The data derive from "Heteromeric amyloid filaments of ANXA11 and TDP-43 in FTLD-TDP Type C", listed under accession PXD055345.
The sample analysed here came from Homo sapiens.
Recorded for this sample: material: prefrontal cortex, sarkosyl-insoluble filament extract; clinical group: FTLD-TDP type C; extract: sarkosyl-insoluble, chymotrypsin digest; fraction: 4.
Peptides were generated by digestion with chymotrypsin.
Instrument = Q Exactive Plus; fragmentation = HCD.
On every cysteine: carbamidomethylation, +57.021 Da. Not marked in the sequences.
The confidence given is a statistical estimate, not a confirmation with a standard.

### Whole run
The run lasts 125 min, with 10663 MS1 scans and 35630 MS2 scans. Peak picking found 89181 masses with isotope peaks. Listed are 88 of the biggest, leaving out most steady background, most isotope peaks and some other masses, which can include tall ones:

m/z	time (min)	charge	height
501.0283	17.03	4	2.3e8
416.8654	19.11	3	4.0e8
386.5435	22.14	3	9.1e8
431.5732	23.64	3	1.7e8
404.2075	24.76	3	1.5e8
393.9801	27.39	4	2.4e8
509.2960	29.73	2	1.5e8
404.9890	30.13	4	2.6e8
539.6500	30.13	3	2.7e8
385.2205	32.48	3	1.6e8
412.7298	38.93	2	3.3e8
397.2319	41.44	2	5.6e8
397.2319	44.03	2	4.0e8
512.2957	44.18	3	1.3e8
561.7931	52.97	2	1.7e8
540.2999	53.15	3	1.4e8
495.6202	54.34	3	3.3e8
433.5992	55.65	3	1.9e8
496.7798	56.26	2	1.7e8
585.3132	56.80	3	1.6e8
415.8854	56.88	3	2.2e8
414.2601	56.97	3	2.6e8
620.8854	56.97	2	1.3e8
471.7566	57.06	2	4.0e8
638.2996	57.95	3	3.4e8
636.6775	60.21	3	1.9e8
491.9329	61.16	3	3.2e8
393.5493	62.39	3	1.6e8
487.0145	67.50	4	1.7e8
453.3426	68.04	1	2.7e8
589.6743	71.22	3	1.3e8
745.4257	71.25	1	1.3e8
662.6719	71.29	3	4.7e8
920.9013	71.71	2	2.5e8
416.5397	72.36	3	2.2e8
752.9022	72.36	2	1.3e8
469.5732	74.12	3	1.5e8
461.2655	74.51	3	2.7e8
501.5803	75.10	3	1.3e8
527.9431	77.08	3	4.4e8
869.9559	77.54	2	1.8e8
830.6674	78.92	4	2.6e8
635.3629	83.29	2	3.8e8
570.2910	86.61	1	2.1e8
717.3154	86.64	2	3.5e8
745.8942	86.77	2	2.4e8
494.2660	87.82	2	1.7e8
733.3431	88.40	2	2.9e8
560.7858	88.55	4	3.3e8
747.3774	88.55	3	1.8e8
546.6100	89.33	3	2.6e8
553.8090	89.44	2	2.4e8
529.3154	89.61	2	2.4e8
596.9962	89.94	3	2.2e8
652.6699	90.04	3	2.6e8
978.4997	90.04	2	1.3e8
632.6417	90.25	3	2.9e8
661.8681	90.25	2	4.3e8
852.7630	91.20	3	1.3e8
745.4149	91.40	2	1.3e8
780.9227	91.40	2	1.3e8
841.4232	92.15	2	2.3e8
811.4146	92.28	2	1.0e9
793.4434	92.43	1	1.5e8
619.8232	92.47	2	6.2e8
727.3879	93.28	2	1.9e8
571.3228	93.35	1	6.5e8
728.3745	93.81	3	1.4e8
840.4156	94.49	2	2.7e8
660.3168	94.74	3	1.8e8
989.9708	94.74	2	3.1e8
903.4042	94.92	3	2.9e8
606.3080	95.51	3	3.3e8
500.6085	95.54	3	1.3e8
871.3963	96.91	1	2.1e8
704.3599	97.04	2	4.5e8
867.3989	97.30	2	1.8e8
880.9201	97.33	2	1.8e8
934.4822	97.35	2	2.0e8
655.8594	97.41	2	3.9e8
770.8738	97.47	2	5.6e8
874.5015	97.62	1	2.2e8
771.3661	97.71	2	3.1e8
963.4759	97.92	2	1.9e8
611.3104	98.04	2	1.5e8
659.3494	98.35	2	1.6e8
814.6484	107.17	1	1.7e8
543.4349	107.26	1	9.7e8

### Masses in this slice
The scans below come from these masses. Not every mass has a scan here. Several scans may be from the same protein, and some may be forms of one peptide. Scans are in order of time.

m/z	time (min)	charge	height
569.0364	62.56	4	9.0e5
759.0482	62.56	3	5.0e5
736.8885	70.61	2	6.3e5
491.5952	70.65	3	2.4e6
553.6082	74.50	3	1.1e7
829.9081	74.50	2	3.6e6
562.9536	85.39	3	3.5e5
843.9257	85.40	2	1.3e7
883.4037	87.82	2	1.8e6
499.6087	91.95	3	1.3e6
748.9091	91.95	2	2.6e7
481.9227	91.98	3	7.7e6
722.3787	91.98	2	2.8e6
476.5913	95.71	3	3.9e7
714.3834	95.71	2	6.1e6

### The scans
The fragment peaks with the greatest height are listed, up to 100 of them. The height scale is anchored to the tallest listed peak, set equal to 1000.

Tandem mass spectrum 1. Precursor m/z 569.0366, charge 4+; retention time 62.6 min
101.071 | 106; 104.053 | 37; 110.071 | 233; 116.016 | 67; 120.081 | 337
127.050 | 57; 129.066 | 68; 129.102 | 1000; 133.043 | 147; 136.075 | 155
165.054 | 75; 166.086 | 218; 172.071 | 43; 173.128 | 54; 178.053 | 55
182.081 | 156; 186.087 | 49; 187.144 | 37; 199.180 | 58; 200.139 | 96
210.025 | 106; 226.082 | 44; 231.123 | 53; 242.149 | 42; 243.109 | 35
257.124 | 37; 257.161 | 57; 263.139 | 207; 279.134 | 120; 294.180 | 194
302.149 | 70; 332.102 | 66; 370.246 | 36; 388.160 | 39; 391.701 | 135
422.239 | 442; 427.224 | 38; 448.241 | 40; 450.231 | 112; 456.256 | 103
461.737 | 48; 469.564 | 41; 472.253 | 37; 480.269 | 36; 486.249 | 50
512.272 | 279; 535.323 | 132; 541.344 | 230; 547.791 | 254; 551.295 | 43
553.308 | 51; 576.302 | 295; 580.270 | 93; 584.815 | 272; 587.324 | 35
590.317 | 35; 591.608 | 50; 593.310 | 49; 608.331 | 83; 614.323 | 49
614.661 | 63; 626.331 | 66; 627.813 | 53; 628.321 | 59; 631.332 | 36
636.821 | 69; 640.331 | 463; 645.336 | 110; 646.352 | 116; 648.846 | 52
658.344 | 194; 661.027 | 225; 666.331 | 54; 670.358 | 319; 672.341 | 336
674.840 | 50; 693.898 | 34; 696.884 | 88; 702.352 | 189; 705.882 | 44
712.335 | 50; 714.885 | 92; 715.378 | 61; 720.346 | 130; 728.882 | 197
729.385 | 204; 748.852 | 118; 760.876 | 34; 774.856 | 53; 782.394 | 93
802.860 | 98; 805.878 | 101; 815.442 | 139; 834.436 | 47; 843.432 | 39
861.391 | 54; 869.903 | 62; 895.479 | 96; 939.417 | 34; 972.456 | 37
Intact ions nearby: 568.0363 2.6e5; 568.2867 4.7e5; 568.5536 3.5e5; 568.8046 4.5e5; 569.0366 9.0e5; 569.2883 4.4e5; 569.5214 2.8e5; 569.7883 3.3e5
Ranking:
1. M[Oxidation]REIVHIQAGQCGNQIGAKF (uncertain, 50%)
2. M[Oxidation]REIVHLQAGQCGNQIGAKF (uncertain, 50%)
The I/L forms fit the peaks equally well.
Protein: Tubulin beta-4A chain (TUBB4A, P04350) (or a close relative)
Peak labels for the first candidate:
ion	m/z
b11²⁺	640.331
y4	422.239
F immonium	120.081
b10²⁺	576.302
b8²⁺	512.272
b9²⁺	547.791
H immonium	110.071
y1	166.086
y2	294.180
C(cam) immonium	133.043
b6²⁺	391.701
y5	535.323
b12²⁺	720.346
b13²⁺	748.852
y6-NH3	646.352
b5	645.336
Q immonium	101.071
b14²⁺	805.878
b7	895.479
b15³⁺	580.270
b6	782.394
CGN internal	332.102
y17³⁺ 13C	614.661
b15²⁺	869.903
GAK internal	257.161
b15-NH3²⁺	861.391
y17³⁺	614.323
y8	834.436
IGA internal	242.149
b7²⁺	448.241
b11³⁺	427.224
M immonium	104.053
QAG internal	257.124
IGAK internal	370.246

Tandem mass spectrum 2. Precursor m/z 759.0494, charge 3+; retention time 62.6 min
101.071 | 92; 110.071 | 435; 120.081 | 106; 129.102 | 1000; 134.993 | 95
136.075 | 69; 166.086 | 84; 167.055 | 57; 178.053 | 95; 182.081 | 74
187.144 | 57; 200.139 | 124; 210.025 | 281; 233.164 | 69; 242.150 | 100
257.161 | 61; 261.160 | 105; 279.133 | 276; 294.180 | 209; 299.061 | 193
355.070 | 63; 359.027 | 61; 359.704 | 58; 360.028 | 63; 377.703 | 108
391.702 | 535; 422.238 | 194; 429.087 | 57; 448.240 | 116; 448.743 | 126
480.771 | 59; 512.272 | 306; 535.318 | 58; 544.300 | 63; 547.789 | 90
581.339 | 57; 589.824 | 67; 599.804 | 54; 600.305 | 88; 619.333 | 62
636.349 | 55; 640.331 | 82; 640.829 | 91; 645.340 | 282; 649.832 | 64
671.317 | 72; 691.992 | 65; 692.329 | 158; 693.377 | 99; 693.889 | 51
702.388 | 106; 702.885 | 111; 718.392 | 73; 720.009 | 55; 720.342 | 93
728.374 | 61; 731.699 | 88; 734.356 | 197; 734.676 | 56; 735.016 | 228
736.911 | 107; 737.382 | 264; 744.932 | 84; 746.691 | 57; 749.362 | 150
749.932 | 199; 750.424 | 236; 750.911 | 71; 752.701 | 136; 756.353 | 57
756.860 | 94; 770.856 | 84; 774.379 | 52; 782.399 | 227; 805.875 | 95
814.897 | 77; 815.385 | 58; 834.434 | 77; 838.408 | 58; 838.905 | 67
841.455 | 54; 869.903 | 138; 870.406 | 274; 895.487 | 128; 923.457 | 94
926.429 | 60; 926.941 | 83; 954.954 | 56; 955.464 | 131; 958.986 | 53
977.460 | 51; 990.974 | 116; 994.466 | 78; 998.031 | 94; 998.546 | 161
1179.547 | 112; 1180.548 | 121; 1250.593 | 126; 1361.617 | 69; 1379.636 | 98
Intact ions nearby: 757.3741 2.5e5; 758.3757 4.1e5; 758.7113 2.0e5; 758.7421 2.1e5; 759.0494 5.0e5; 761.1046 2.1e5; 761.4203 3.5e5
Ranking:
1. M[Oxidation]REIVHIQAGQCGNQIGAKF with an M+2 precursor (uncertain, 50%)
2. M[Oxidation]REIVHLQAGQCGNQIGAKF with an M+2 precursor (uncertain, 50%)
The I/L forms fit the peaks equally well.
Protein: Tubulin beta-4A chain (TUBB4A, P04350) (or a close relative)
Peak labels for the first candidate:
ion	m/z
b6²⁺	391.702
H immonium	110.071
b8²⁺	512.272
b5	645.340
b15²⁺ 13C	870.406
b6	782.399
y2	294.180
y4	422.238
b15²⁺	869.903
parent-NH3³⁺	752.701
b17²⁺ 13C	955.464
b7	895.487
b7²⁺ 13C	448.743
y12	1250.593
y11 13C	1180.548
b7²⁺	448.240
y11	1179.547
F immonium	120.081
IGA internal	242.150
b14²⁺	805.875
b12²⁺	720.342
Q immonium	101.071
b11²⁺ 13C	640.829
b9²⁺	547.789
y1	166.086
b11²⁺	640.331
y9	994.466
y15²⁺	814.897
y8	834.434
b6-CH4SO	718.392
y13-NH3	1361.617
GAK internal	257.161
b16²⁺	926.429
y5	535.318
b5-CH4SO	581.339
b17²⁺	954.954
y9-NH3	977.460

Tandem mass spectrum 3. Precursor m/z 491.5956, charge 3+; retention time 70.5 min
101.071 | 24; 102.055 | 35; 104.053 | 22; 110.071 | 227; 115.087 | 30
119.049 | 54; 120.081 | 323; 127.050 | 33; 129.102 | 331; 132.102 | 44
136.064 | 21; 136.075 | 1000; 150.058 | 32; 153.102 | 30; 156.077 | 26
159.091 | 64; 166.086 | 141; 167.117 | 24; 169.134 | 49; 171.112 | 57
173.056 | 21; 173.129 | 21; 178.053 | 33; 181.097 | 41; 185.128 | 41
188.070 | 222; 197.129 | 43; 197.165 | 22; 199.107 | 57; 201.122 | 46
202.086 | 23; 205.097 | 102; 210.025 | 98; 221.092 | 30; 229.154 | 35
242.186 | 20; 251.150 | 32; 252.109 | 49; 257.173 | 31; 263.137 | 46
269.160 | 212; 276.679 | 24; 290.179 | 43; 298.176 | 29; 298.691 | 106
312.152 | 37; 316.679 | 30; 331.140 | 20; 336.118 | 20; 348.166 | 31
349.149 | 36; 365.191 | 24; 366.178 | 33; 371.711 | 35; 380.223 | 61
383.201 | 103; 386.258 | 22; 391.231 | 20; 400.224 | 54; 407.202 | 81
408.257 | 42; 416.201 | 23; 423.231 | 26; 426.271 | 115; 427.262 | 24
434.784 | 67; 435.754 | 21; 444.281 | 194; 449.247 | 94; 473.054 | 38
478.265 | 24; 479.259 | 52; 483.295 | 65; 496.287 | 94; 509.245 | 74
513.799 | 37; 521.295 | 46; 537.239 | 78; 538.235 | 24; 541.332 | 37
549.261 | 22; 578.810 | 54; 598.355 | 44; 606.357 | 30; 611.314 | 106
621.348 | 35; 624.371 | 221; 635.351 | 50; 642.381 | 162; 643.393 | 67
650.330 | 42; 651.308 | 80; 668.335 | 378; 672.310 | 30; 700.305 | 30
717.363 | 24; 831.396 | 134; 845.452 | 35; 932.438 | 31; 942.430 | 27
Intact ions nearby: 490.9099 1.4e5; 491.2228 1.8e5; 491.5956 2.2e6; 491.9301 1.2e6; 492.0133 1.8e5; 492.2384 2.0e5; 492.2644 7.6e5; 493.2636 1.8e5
Ranking:
1. KLTTPTYGDLNHL (secure, 99%)
Protein: Tubulin beta-4A chain (TUBB4A, P04350) (or a close relative)
Peak labels:
ion	m/z
Y immonium	136.075
y6	668.335
H immonium	110.071
b6-H2O	624.371
y2	269.160
b4	444.281
b6	642.381
y7	831.396
b4-H2O	426.271
y5	611.314
y3	383.201
y4	496.287
y7-H2O²⁺	407.202
y6-NH3	651.308
TP internal	199.107
TP-CO internal	171.112
y4-NH3	479.259
NH internal	252.109
y1	132.102
y6-H2O	650.330
TP-H2O internal	181.097
b5	541.332
y3-NH3	366.178
y2-H2O	251.150
y8	932.438
YG internal	221.092
y3-H2O	365.191
y7²⁺	416.201
GD internal	173.056
b2	242.186
YGD internal	336.118

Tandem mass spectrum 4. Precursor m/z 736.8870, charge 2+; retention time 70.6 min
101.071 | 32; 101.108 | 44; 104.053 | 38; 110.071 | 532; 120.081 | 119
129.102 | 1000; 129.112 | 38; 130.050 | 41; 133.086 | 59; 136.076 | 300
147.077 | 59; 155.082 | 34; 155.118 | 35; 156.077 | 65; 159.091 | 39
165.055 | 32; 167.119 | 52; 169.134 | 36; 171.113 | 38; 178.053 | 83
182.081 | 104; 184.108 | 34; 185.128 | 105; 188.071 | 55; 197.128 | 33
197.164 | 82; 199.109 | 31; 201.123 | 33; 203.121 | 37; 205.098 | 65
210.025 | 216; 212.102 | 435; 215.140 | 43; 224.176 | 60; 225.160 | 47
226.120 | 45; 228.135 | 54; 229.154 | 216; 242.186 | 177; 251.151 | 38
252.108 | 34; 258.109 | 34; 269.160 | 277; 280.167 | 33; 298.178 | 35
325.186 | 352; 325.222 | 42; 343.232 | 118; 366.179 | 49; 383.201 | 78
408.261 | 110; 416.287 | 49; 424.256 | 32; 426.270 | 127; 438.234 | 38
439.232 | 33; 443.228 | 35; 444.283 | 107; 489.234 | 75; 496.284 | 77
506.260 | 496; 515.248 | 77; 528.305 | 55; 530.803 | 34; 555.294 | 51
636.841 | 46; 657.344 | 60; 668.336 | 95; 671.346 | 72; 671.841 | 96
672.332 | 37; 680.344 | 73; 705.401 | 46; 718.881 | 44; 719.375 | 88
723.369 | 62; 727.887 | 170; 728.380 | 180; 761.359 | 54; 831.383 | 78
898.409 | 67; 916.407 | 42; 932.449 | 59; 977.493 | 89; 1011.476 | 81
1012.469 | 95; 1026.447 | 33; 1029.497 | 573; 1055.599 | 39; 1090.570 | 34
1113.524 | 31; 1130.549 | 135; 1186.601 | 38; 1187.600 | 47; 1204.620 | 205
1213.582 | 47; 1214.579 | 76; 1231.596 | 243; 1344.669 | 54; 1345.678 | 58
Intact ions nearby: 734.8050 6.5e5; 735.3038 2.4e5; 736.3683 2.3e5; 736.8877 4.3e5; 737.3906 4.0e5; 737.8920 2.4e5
The same neutral mass as scan 3, in a different charge state and at about the same time. The peaks in common include that scan's b2, b4, y2, y3, y4, y6, y7 and y8.
Ranking:
1. KLTTPTYGDLNHL (secure, 99%)
Protein: Tubulin beta-4A chain (TUBB4A, P04350) (or a close relative)
Peak labels:
ion	m/z
y9	1029.497
H immonium	110.071
Y immonium	136.076
y2	269.160
y11	1231.596
b11	1204.620
parent-NH3²⁺	728.380
b2	242.186
parent-H2O²⁺	727.887
y10	1130.549
b4-H2O	426.270
b3	343.232
b4	444.283
b12²⁺ 13C	671.841
y6	668.336
y9-NH3	1012.469
b9	977.493
y9-H2O	1011.476
y3	383.201
y7	831.383
y4	496.284
y9²⁺	515.248
y11-NH3	1214.579
b12²⁺	671.346
b2-H2O	224.176
y8	932.449
y12 13C	1345.678
y12	1344.669
LN internal	228.135
a4	416.287
y3-NH3	366.179
b2-NH3	225.160
y11-H2O	1213.582
b11-NH3	1187.600
a1	101.108
LT internal	215.140
b3-H2O	325.222
b11-H2O	1186.601
TP-CO internal	171.113
y2-H2O	251.151
b10	1090.570
NH internal	252.108
LT-H2O internal	197.128
y10-NH3	1113.524
TP internal	199.109

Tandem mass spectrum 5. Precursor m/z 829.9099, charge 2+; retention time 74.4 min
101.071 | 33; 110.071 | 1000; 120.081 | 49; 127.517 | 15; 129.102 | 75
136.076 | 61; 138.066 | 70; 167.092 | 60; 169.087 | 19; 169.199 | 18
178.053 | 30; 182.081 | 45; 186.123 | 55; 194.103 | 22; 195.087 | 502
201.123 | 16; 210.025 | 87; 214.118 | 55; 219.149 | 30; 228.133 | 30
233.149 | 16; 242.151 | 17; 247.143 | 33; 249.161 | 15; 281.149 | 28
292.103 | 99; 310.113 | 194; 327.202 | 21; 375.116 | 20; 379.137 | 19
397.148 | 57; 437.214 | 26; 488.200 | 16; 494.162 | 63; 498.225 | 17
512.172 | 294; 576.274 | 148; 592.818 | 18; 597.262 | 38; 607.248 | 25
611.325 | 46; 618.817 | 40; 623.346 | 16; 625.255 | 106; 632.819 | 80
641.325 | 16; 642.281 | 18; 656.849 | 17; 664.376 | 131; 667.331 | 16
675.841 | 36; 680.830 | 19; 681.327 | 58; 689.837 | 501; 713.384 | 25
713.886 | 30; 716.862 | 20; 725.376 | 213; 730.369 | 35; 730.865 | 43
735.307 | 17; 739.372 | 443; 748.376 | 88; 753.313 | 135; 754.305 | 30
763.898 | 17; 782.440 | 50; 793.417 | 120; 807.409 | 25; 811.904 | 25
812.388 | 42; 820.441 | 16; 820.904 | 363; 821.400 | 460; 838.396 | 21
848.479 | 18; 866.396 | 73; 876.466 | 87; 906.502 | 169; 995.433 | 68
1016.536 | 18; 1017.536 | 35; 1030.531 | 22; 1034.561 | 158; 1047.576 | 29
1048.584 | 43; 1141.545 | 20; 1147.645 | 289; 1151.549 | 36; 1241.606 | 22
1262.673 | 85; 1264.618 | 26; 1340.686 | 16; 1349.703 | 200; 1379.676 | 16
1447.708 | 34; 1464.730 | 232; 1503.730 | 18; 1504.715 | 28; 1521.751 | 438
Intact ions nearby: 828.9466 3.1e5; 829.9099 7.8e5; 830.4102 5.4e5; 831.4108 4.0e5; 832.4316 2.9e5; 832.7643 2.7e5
Ranking:
1. HGDSDLQLERINVY (secure, 99%)
Protein: Tubulin beta-4A chain (TUBB4A, P04350) (or a close relative)
Peak labels:
ion	m/z
H immonium	110.071
b2	195.087
b12²⁺	689.837
parent-NH3²⁺	821.400
b13²⁺	739.372
y13	1521.751
parent-H2O²⁺	820.904
b5	512.172
y9	1147.645
y12	1464.730
y11	1349.703
b3	310.113
y7	906.502
y8	1034.561
b10²⁺	576.274
b7	753.313
y5	664.376
y6	793.417
b6	625.255
b3-H2O	292.103
y10	1262.673
b11²⁺	632.819
b8	866.396
b9	995.433
b5-H2O	494.162
Y immonium	136.076
a2	167.092
b12-NH3²⁺	681.327
b4	397.148
NV internal	214.118
NV-CO internal	186.123
y1	182.081
b13-NH3²⁺	730.865
a6	597.262
b10	1151.549
b13-H2O²⁺	730.369
y8-NH3	1017.536
y12-NH3	1447.708
Q immonium	101.071
IN internal	228.133
y13-NH3	1504.715
y2	281.149
b11	1264.618
b6-H2O	607.248
INV internal	327.202
GDSD internal	375.116
b12-H2O²⁺	680.830
b4-H2O	379.137
y13-H2O	1503.730
b9²⁺	498.225
LQ internal	242.151
b7-H2O	735.307

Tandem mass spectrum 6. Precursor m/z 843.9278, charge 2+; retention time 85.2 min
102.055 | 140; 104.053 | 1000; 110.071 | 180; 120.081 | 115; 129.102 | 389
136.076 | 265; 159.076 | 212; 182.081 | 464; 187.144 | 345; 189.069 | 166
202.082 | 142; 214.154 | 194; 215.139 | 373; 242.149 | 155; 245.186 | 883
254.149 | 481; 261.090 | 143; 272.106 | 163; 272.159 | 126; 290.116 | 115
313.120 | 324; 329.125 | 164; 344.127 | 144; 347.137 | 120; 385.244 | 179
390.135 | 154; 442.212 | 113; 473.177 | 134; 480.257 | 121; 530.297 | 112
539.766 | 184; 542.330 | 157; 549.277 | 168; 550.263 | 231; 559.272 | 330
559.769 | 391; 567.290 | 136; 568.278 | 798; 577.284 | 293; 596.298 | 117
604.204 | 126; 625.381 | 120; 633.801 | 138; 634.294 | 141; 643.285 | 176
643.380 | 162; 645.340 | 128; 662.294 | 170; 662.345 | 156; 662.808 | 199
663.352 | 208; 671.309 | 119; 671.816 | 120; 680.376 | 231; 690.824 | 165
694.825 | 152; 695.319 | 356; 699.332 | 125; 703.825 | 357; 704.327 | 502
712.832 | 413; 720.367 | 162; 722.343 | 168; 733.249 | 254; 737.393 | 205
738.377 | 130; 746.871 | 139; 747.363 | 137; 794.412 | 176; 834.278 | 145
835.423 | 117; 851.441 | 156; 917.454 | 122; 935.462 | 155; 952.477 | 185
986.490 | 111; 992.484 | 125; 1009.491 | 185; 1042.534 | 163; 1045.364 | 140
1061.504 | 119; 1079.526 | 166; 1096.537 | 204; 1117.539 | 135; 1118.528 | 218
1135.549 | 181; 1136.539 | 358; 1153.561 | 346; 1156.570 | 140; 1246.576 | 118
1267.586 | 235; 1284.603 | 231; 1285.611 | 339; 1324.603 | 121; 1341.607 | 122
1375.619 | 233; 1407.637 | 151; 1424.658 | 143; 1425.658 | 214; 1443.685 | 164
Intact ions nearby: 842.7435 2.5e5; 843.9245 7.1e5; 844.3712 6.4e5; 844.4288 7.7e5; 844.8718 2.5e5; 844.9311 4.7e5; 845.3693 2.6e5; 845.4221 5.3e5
Ranking:
1. QLTHSLGGGTGSGMGTLL (secure, 99%)
Protein: Tubulin beta-4A chain (TUBB4A, P04350) (or a close relative)
Peak labels:
ion	m/z
M immonium	104.053
y2	245.186
b13-H2O²⁺	568.278
GTL-H2O internal	254.149
b16-H2O²⁺	712.832
LT internal	215.139
b13-NH3	1136.539
b13	1153.561
LT-CO internal	187.144
b14 13C	1285.611
b13²⁺	577.284
b14-NH3	1267.586
b14	1284.603
b6	680.376
b5-NH3	550.263
b16-NH3	1425.658
GT internal	159.076
b6-NH3	663.352
b7	737.393
b12	1096.537
b15-NH3²⁺	662.808
a2	214.154
b11	1009.491
b10	952.477
b12-H2O²⁺	539.766
b13-H2O	1135.549
H immonium	110.071
y4-H2O	385.244
b8	794.412
b5-H2O	549.277
GM internal	189.069
b12-NH3	1079.526
MGT-H2O internal	272.106
b7-NH3	720.367
b9	851.441
b2	242.149
b10-NH3	935.462
b16-H2O	1424.658
GSG internal	202.082
b14-NH3²⁺	634.294
b14-H2O²⁺	633.801
b5	567.290
GTL internal	272.159
b11-NH3	992.484
b15	1341.607
b4	480.257
b15-NH3	1324.603
b15²⁺ 13C	671.816
GMGT internal	347.137
b15²⁺	671.309
parent-NH3²⁺	835.423
MGT internal	290.116

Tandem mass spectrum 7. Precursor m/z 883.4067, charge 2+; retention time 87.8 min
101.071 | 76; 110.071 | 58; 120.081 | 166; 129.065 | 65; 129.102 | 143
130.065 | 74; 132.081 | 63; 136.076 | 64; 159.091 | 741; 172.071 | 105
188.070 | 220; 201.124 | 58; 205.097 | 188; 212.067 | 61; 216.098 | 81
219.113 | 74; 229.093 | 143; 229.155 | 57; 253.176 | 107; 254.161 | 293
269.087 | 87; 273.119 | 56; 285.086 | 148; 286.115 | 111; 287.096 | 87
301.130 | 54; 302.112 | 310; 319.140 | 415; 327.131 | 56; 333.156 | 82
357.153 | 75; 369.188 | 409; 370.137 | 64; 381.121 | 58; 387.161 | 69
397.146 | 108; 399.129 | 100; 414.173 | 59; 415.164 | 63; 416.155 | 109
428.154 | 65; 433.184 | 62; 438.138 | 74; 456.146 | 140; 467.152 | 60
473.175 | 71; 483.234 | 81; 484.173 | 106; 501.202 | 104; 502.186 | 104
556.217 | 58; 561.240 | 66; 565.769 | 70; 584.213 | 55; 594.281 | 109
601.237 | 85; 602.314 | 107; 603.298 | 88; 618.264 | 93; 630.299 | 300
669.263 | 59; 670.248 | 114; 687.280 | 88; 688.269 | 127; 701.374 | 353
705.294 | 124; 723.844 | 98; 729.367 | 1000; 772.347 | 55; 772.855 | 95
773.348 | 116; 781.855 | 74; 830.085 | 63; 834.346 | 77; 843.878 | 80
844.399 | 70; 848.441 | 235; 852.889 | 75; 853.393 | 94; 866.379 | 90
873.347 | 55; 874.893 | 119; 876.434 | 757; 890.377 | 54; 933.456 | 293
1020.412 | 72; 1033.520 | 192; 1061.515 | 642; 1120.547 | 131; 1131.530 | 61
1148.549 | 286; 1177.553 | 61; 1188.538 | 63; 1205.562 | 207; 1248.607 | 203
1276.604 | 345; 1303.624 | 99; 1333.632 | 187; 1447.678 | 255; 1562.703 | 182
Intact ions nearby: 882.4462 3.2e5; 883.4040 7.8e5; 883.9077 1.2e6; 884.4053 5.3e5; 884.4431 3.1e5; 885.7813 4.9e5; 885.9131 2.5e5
Ranking:
1. RPDNFVFGQSGAGNNW (secure, 99%)
Protein: Tubulin beta-4A chain (TUBB4A, P04350) (or a close relative)
Peak labels:
ion	m/z
b6	729.367
b7	876.434
W immonium	159.091
b9	1061.515
y2	319.140
b3	369.188
a6	701.374
b12	1276.604
y2-NH3	302.112
b5	630.299
b2	254.161
b8	933.456
b10	1148.549
b14	1447.678
a7	848.441
b11	1205.562
a12	1248.607
a9	1033.520
y1	205.097
b13	1333.632
F immonium	120.081
NN internal	229.093
a10	1120.547
y7-NH3	688.269
y7	705.294
parent-NH3²⁺	874.893
GNN internal	286.115
b11-H2O²⁺	594.281
y3-NH3	416.155
GN internal	172.071
b15-H2O²⁺ 13C	772.855
y6	618.264
y7-H2O	687.280
y6-NH3	601.237
FGQ internal	333.156
QS internal	216.098
b4	483.234
Q immonium	101.071
AGNN internal	357.153
y10-NH3	1020.412
y4-NH3	473.175
b10-H2O²⁺	565.769
y5	561.240
GA internal	129.065
b11-NH3	1188.538
y3	433.184
b10-NH3	1131.530
GQS internal	273.119
PDN internal	327.131
y9-NH3	873.347
b15-H2O²⁺	772.347
y2-H2O	301.130
y9	890.377

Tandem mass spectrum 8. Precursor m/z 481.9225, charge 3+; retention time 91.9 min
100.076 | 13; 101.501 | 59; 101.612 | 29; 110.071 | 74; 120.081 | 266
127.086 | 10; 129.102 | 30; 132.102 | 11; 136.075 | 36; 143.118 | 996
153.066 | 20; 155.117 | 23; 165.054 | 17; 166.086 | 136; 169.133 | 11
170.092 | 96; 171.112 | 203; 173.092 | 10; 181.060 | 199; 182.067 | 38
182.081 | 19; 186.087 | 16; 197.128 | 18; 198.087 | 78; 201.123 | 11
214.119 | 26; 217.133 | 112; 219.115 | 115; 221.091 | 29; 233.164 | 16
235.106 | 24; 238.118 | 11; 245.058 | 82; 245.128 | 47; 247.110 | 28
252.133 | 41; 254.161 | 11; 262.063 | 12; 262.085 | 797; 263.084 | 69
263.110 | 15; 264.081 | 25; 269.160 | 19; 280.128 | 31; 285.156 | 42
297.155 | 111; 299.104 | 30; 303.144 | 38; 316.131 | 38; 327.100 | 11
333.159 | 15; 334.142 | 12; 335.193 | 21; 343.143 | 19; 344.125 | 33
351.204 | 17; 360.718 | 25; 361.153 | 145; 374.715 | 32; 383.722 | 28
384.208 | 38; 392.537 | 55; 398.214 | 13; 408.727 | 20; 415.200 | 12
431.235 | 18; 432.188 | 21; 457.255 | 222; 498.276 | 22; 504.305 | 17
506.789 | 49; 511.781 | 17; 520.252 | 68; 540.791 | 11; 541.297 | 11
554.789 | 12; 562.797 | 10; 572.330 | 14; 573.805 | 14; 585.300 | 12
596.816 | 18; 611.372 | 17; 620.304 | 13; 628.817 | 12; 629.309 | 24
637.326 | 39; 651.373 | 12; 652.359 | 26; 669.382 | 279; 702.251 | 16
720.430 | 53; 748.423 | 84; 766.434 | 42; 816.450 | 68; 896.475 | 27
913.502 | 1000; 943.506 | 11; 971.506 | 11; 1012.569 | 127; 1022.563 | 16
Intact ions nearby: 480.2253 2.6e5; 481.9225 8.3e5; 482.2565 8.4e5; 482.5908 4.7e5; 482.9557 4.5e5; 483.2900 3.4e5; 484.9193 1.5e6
Ranking:
1. AVNM[Oxidation]VPFPRLHF (secure, 99%)
Protein: Tubulin beta-4A chain (TUBB4A, P04350) (or a close relative)
Peak labels:
ion	m/z
y7	913.502
a2	143.118
NM[Oxidation] internal	262.085
y5	669.382
F immonium	120.081
y7²⁺	457.255
b2	171.112
VNM[Oxidation] internal	361.153
y1	166.086
y8	1012.569
M[Oxidation]V-CO internal	219.115
PF-CO internal	217.133
PFPRLH internal	748.423
H immonium	110.071
y6	816.450
y8²⁺	506.789
PF internal	245.128
b3	285.156
y10²⁺	637.326
y2	303.144
M[Oxidation]V internal	247.110
y7-NH3	896.475
VN internal	214.119
y5-NH3	652.359
y8-NH3²⁺	498.276
b4	432.188
y5²⁺	335.193
y6²⁺	408.727
VP internal	197.128
PRLH internal	504.305
y4	572.330
y3-H2O	398.214
y10-NH3²⁺	628.817
PR internal	254.161
VP-CO internal	169.133
b10-NH3²⁺	562.797

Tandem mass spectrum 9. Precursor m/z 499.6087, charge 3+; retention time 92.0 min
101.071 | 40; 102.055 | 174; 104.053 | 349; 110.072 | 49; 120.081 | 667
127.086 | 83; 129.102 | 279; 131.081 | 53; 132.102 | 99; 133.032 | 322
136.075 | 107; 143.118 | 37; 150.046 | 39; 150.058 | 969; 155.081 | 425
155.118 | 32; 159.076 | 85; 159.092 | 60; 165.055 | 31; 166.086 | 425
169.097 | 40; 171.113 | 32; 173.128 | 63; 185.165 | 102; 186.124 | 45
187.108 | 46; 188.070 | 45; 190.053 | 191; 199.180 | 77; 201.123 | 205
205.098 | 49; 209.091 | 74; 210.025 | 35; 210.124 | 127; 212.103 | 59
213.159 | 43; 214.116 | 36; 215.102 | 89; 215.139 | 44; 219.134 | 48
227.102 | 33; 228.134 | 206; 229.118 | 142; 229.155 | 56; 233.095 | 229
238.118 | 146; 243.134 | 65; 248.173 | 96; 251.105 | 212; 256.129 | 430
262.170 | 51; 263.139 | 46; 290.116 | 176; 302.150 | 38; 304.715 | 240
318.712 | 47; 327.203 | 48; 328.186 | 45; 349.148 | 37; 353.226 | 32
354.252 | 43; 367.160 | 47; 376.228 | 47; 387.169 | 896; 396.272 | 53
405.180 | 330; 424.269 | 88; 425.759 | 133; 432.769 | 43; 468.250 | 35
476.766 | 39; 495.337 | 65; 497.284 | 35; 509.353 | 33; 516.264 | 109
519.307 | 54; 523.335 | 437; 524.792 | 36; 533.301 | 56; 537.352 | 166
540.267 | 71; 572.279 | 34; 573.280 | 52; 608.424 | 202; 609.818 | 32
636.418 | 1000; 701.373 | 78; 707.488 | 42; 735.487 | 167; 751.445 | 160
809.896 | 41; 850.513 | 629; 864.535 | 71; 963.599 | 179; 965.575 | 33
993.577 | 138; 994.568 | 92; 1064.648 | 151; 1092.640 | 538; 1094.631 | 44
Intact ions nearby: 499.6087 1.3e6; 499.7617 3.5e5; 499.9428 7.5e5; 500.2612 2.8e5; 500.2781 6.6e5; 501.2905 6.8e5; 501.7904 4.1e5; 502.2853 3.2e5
Ranking:
1. VPRAVLVDLEPGTM (secure, 99%)
Protein: Tubulin beta-4A chain (TUBB4A, P04350) (or a close relative)
Peak labels:
ion	m/z
b6	636.418
y1	150.058
y4-H2O	387.169
b8	850.513
b10	1092.640
b5	523.335
PGT internal	256.129
PG internal	155.081
M immonium	104.053
y4	405.180
y2-H2O	233.095
y2	251.105
DL-CO internal	201.123
a6	608.424
b9	963.599
y3-H2O	290.116
E immonium	102.055
b7	735.487
PRAVL internal	537.352
a10	1064.648
PGT-H2O internal	238.118
DL internal	229.118
b8²⁺	425.759
VL-CO internal	185.165
VD internal	215.102
b4	424.269
GT internal	159.076
PG-CO internal	127.086
EP-H2O internal	209.091
a5	495.337
LE internal	243.134
GT-CO internal	131.081
a4	396.272
b5²⁺	262.170
b6²⁺	318.712
VD-CO internal	187.108
LVD internal	328.186
LE-CO internal	215.139
VL internal	213.159
a7	707.488
AV-CO internal	143.118
EP internal	227.102
AV internal	171.113
b3	353.226

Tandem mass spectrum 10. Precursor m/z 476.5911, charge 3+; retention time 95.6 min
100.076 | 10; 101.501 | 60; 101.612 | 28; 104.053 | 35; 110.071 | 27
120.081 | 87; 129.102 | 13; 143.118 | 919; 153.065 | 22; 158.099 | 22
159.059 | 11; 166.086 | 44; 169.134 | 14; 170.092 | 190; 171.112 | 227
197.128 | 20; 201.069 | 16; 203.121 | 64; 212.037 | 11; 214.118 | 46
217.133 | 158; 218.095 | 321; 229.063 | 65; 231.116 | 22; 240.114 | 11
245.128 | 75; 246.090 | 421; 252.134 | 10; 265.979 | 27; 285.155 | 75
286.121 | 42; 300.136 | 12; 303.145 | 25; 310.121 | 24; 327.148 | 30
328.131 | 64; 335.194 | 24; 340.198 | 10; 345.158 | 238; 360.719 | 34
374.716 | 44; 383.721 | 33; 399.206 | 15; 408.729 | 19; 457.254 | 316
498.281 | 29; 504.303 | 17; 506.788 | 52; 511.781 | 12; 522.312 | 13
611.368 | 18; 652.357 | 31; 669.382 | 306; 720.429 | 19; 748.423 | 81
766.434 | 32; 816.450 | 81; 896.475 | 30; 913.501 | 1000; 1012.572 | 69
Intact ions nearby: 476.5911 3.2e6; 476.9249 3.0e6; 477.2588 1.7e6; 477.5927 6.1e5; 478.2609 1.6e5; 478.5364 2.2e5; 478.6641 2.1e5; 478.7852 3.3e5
Compared with scan 8, this peptide measures about 15.99 Da lighter. The peaks in common include scan 8's y5, y5²⁺, y6, y6²⁺, y7, y7²⁺, y8 and y8²⁺.
Ranking:
1. AVNMVPFPRLHF (secure, 99%)
Protein: Tubulin beta-4A chain (TUBB4A, P04350) (or a close relative)
Peak labels:
ion	m/z
y7	913.501
a2	143.118
NM internal	246.090
NM-CO internal	218.095
y7²⁺	457.254
y5	669.382
VNM internal	345.158
b2	171.112
PF-CO internal	217.133
F immonium	120.081
PFPRLH internal	748.423
y6	816.450
PF internal	245.128
b3	285.155
y8	1012.572
MV-CO internal	203.121
y8²⁺	506.788
VN internal	214.118
y1	166.086
M immonium	104.053
y5-NH3	652.357
y7-NH3	896.475
PFPR internal	498.281
H immonium	110.071
y2	303.145
y5²⁺	335.194
MV internal	231.116
VP internal	197.128
y6²⁺	408.729
PFPRL internal	611.368
PRLH internal	504.303
VP-CO internal	169.134

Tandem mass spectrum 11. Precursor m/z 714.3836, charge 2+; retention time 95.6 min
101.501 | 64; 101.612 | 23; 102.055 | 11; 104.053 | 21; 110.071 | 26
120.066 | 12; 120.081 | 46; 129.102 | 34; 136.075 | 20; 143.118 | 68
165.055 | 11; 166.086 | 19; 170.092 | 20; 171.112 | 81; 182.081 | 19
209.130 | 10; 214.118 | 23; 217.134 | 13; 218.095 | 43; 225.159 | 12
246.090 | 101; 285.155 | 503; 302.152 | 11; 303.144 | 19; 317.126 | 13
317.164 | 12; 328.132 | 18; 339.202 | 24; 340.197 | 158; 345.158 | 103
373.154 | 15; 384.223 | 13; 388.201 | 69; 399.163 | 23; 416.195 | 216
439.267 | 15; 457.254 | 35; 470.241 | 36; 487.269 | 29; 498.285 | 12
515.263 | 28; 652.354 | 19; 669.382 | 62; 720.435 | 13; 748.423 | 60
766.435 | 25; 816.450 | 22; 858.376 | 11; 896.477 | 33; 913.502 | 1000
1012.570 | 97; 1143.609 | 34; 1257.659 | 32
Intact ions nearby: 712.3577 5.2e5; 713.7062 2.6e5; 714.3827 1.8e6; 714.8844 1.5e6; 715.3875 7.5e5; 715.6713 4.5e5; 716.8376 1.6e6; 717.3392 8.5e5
Same neutral mass as scan 10, at another charge and at about the same time. Recurring here: scan 10's b3, y1, y2, y5, y6, y7, y7²⁺ and y8.
Ranking:
1. AVNMVPFPRLHF (secure, 99%)
Protein: Tubulin beta-4A chain (TUBB4A, P04350) (or a close relative)
Peak labels:
ion	m/z
y7	913.502
b3	285.155
b4	416.195
VNM internal	345.158
NM internal	246.090
y8	1012.570
b2	171.112
a4	388.201
a2	143.118
y5	669.382
PFPRLH internal	748.423
F immonium	120.081
NM-CO internal	218.095
y7²⁺	457.254
y9	1143.609
y7-NH3	896.477
y10	1257.659
a5	487.269
b5	515.263
H immonium	110.071
VN internal	214.118
y6	816.450
M immonium	104.053
y1	166.086
y2	303.144
y5-NH3	652.354
PFPR internal	498.285

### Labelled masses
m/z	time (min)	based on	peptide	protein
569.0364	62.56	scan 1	M[Oxidation]REIVHIQAGQCGNQIGAKF (I or L uncertain)	TUBB4A (or a close relative)
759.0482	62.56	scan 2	M[Oxidation]REIVHIQAGQCGNQIGAKF with an M+2 precursor (I or L uncertain)	TUBB4A (or a close relative)
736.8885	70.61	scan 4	KLTTPTYGDLNHL	TUBB4A (or a close relative)
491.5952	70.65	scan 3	KLTTPTYGDLNHL	TUBB4A (or a close relative)
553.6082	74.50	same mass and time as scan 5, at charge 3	HGDSDLQLERINVY	TUBB4A (or a close relative)
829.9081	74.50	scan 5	HGDSDLQLERINVY	TUBB4A (or a close relative)
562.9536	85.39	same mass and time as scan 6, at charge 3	QLTHSLGGGTGSGMGTLL	TUBB4A (or a close relative)
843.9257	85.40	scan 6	QLTHSLGGGTGSGMGTLL	TUBB4A (or a close relative)
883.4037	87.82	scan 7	RPDNFVFGQSGAGNNW	TUBB4A (or a close relative)
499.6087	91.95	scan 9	VPRAVLVDLEPGTM	TUBB4A (or a close relative)
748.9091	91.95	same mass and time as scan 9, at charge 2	VPRAVLVDLEPGTM	TUBB4A (or a close relative)
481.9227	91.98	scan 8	AVNM[Oxidation]VPFPRLHF	TUBB4A (or a close relative)
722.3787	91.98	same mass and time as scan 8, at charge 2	AVNM[Oxidation]VPFPRLHF	TUBB4A (or a close relative)
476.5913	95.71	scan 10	AVNMVPFPRLHF	TUBB4A (or a close relative)
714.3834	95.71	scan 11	AVNMVPFPRLHF	TUBB4A (or a close relative)

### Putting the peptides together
- Scans 1, 2, 3, 4, 5, 6, 7, 8, 9, 10 and 11: 7 peptides of Tubulin beta-4A chain (TUBB4A, P04350). These scans cover residues 1-20, 37-50, 60-73, 86-101, 134-151, 216-228 and 254-265 of its 444 residues. Each could also come from a close relative.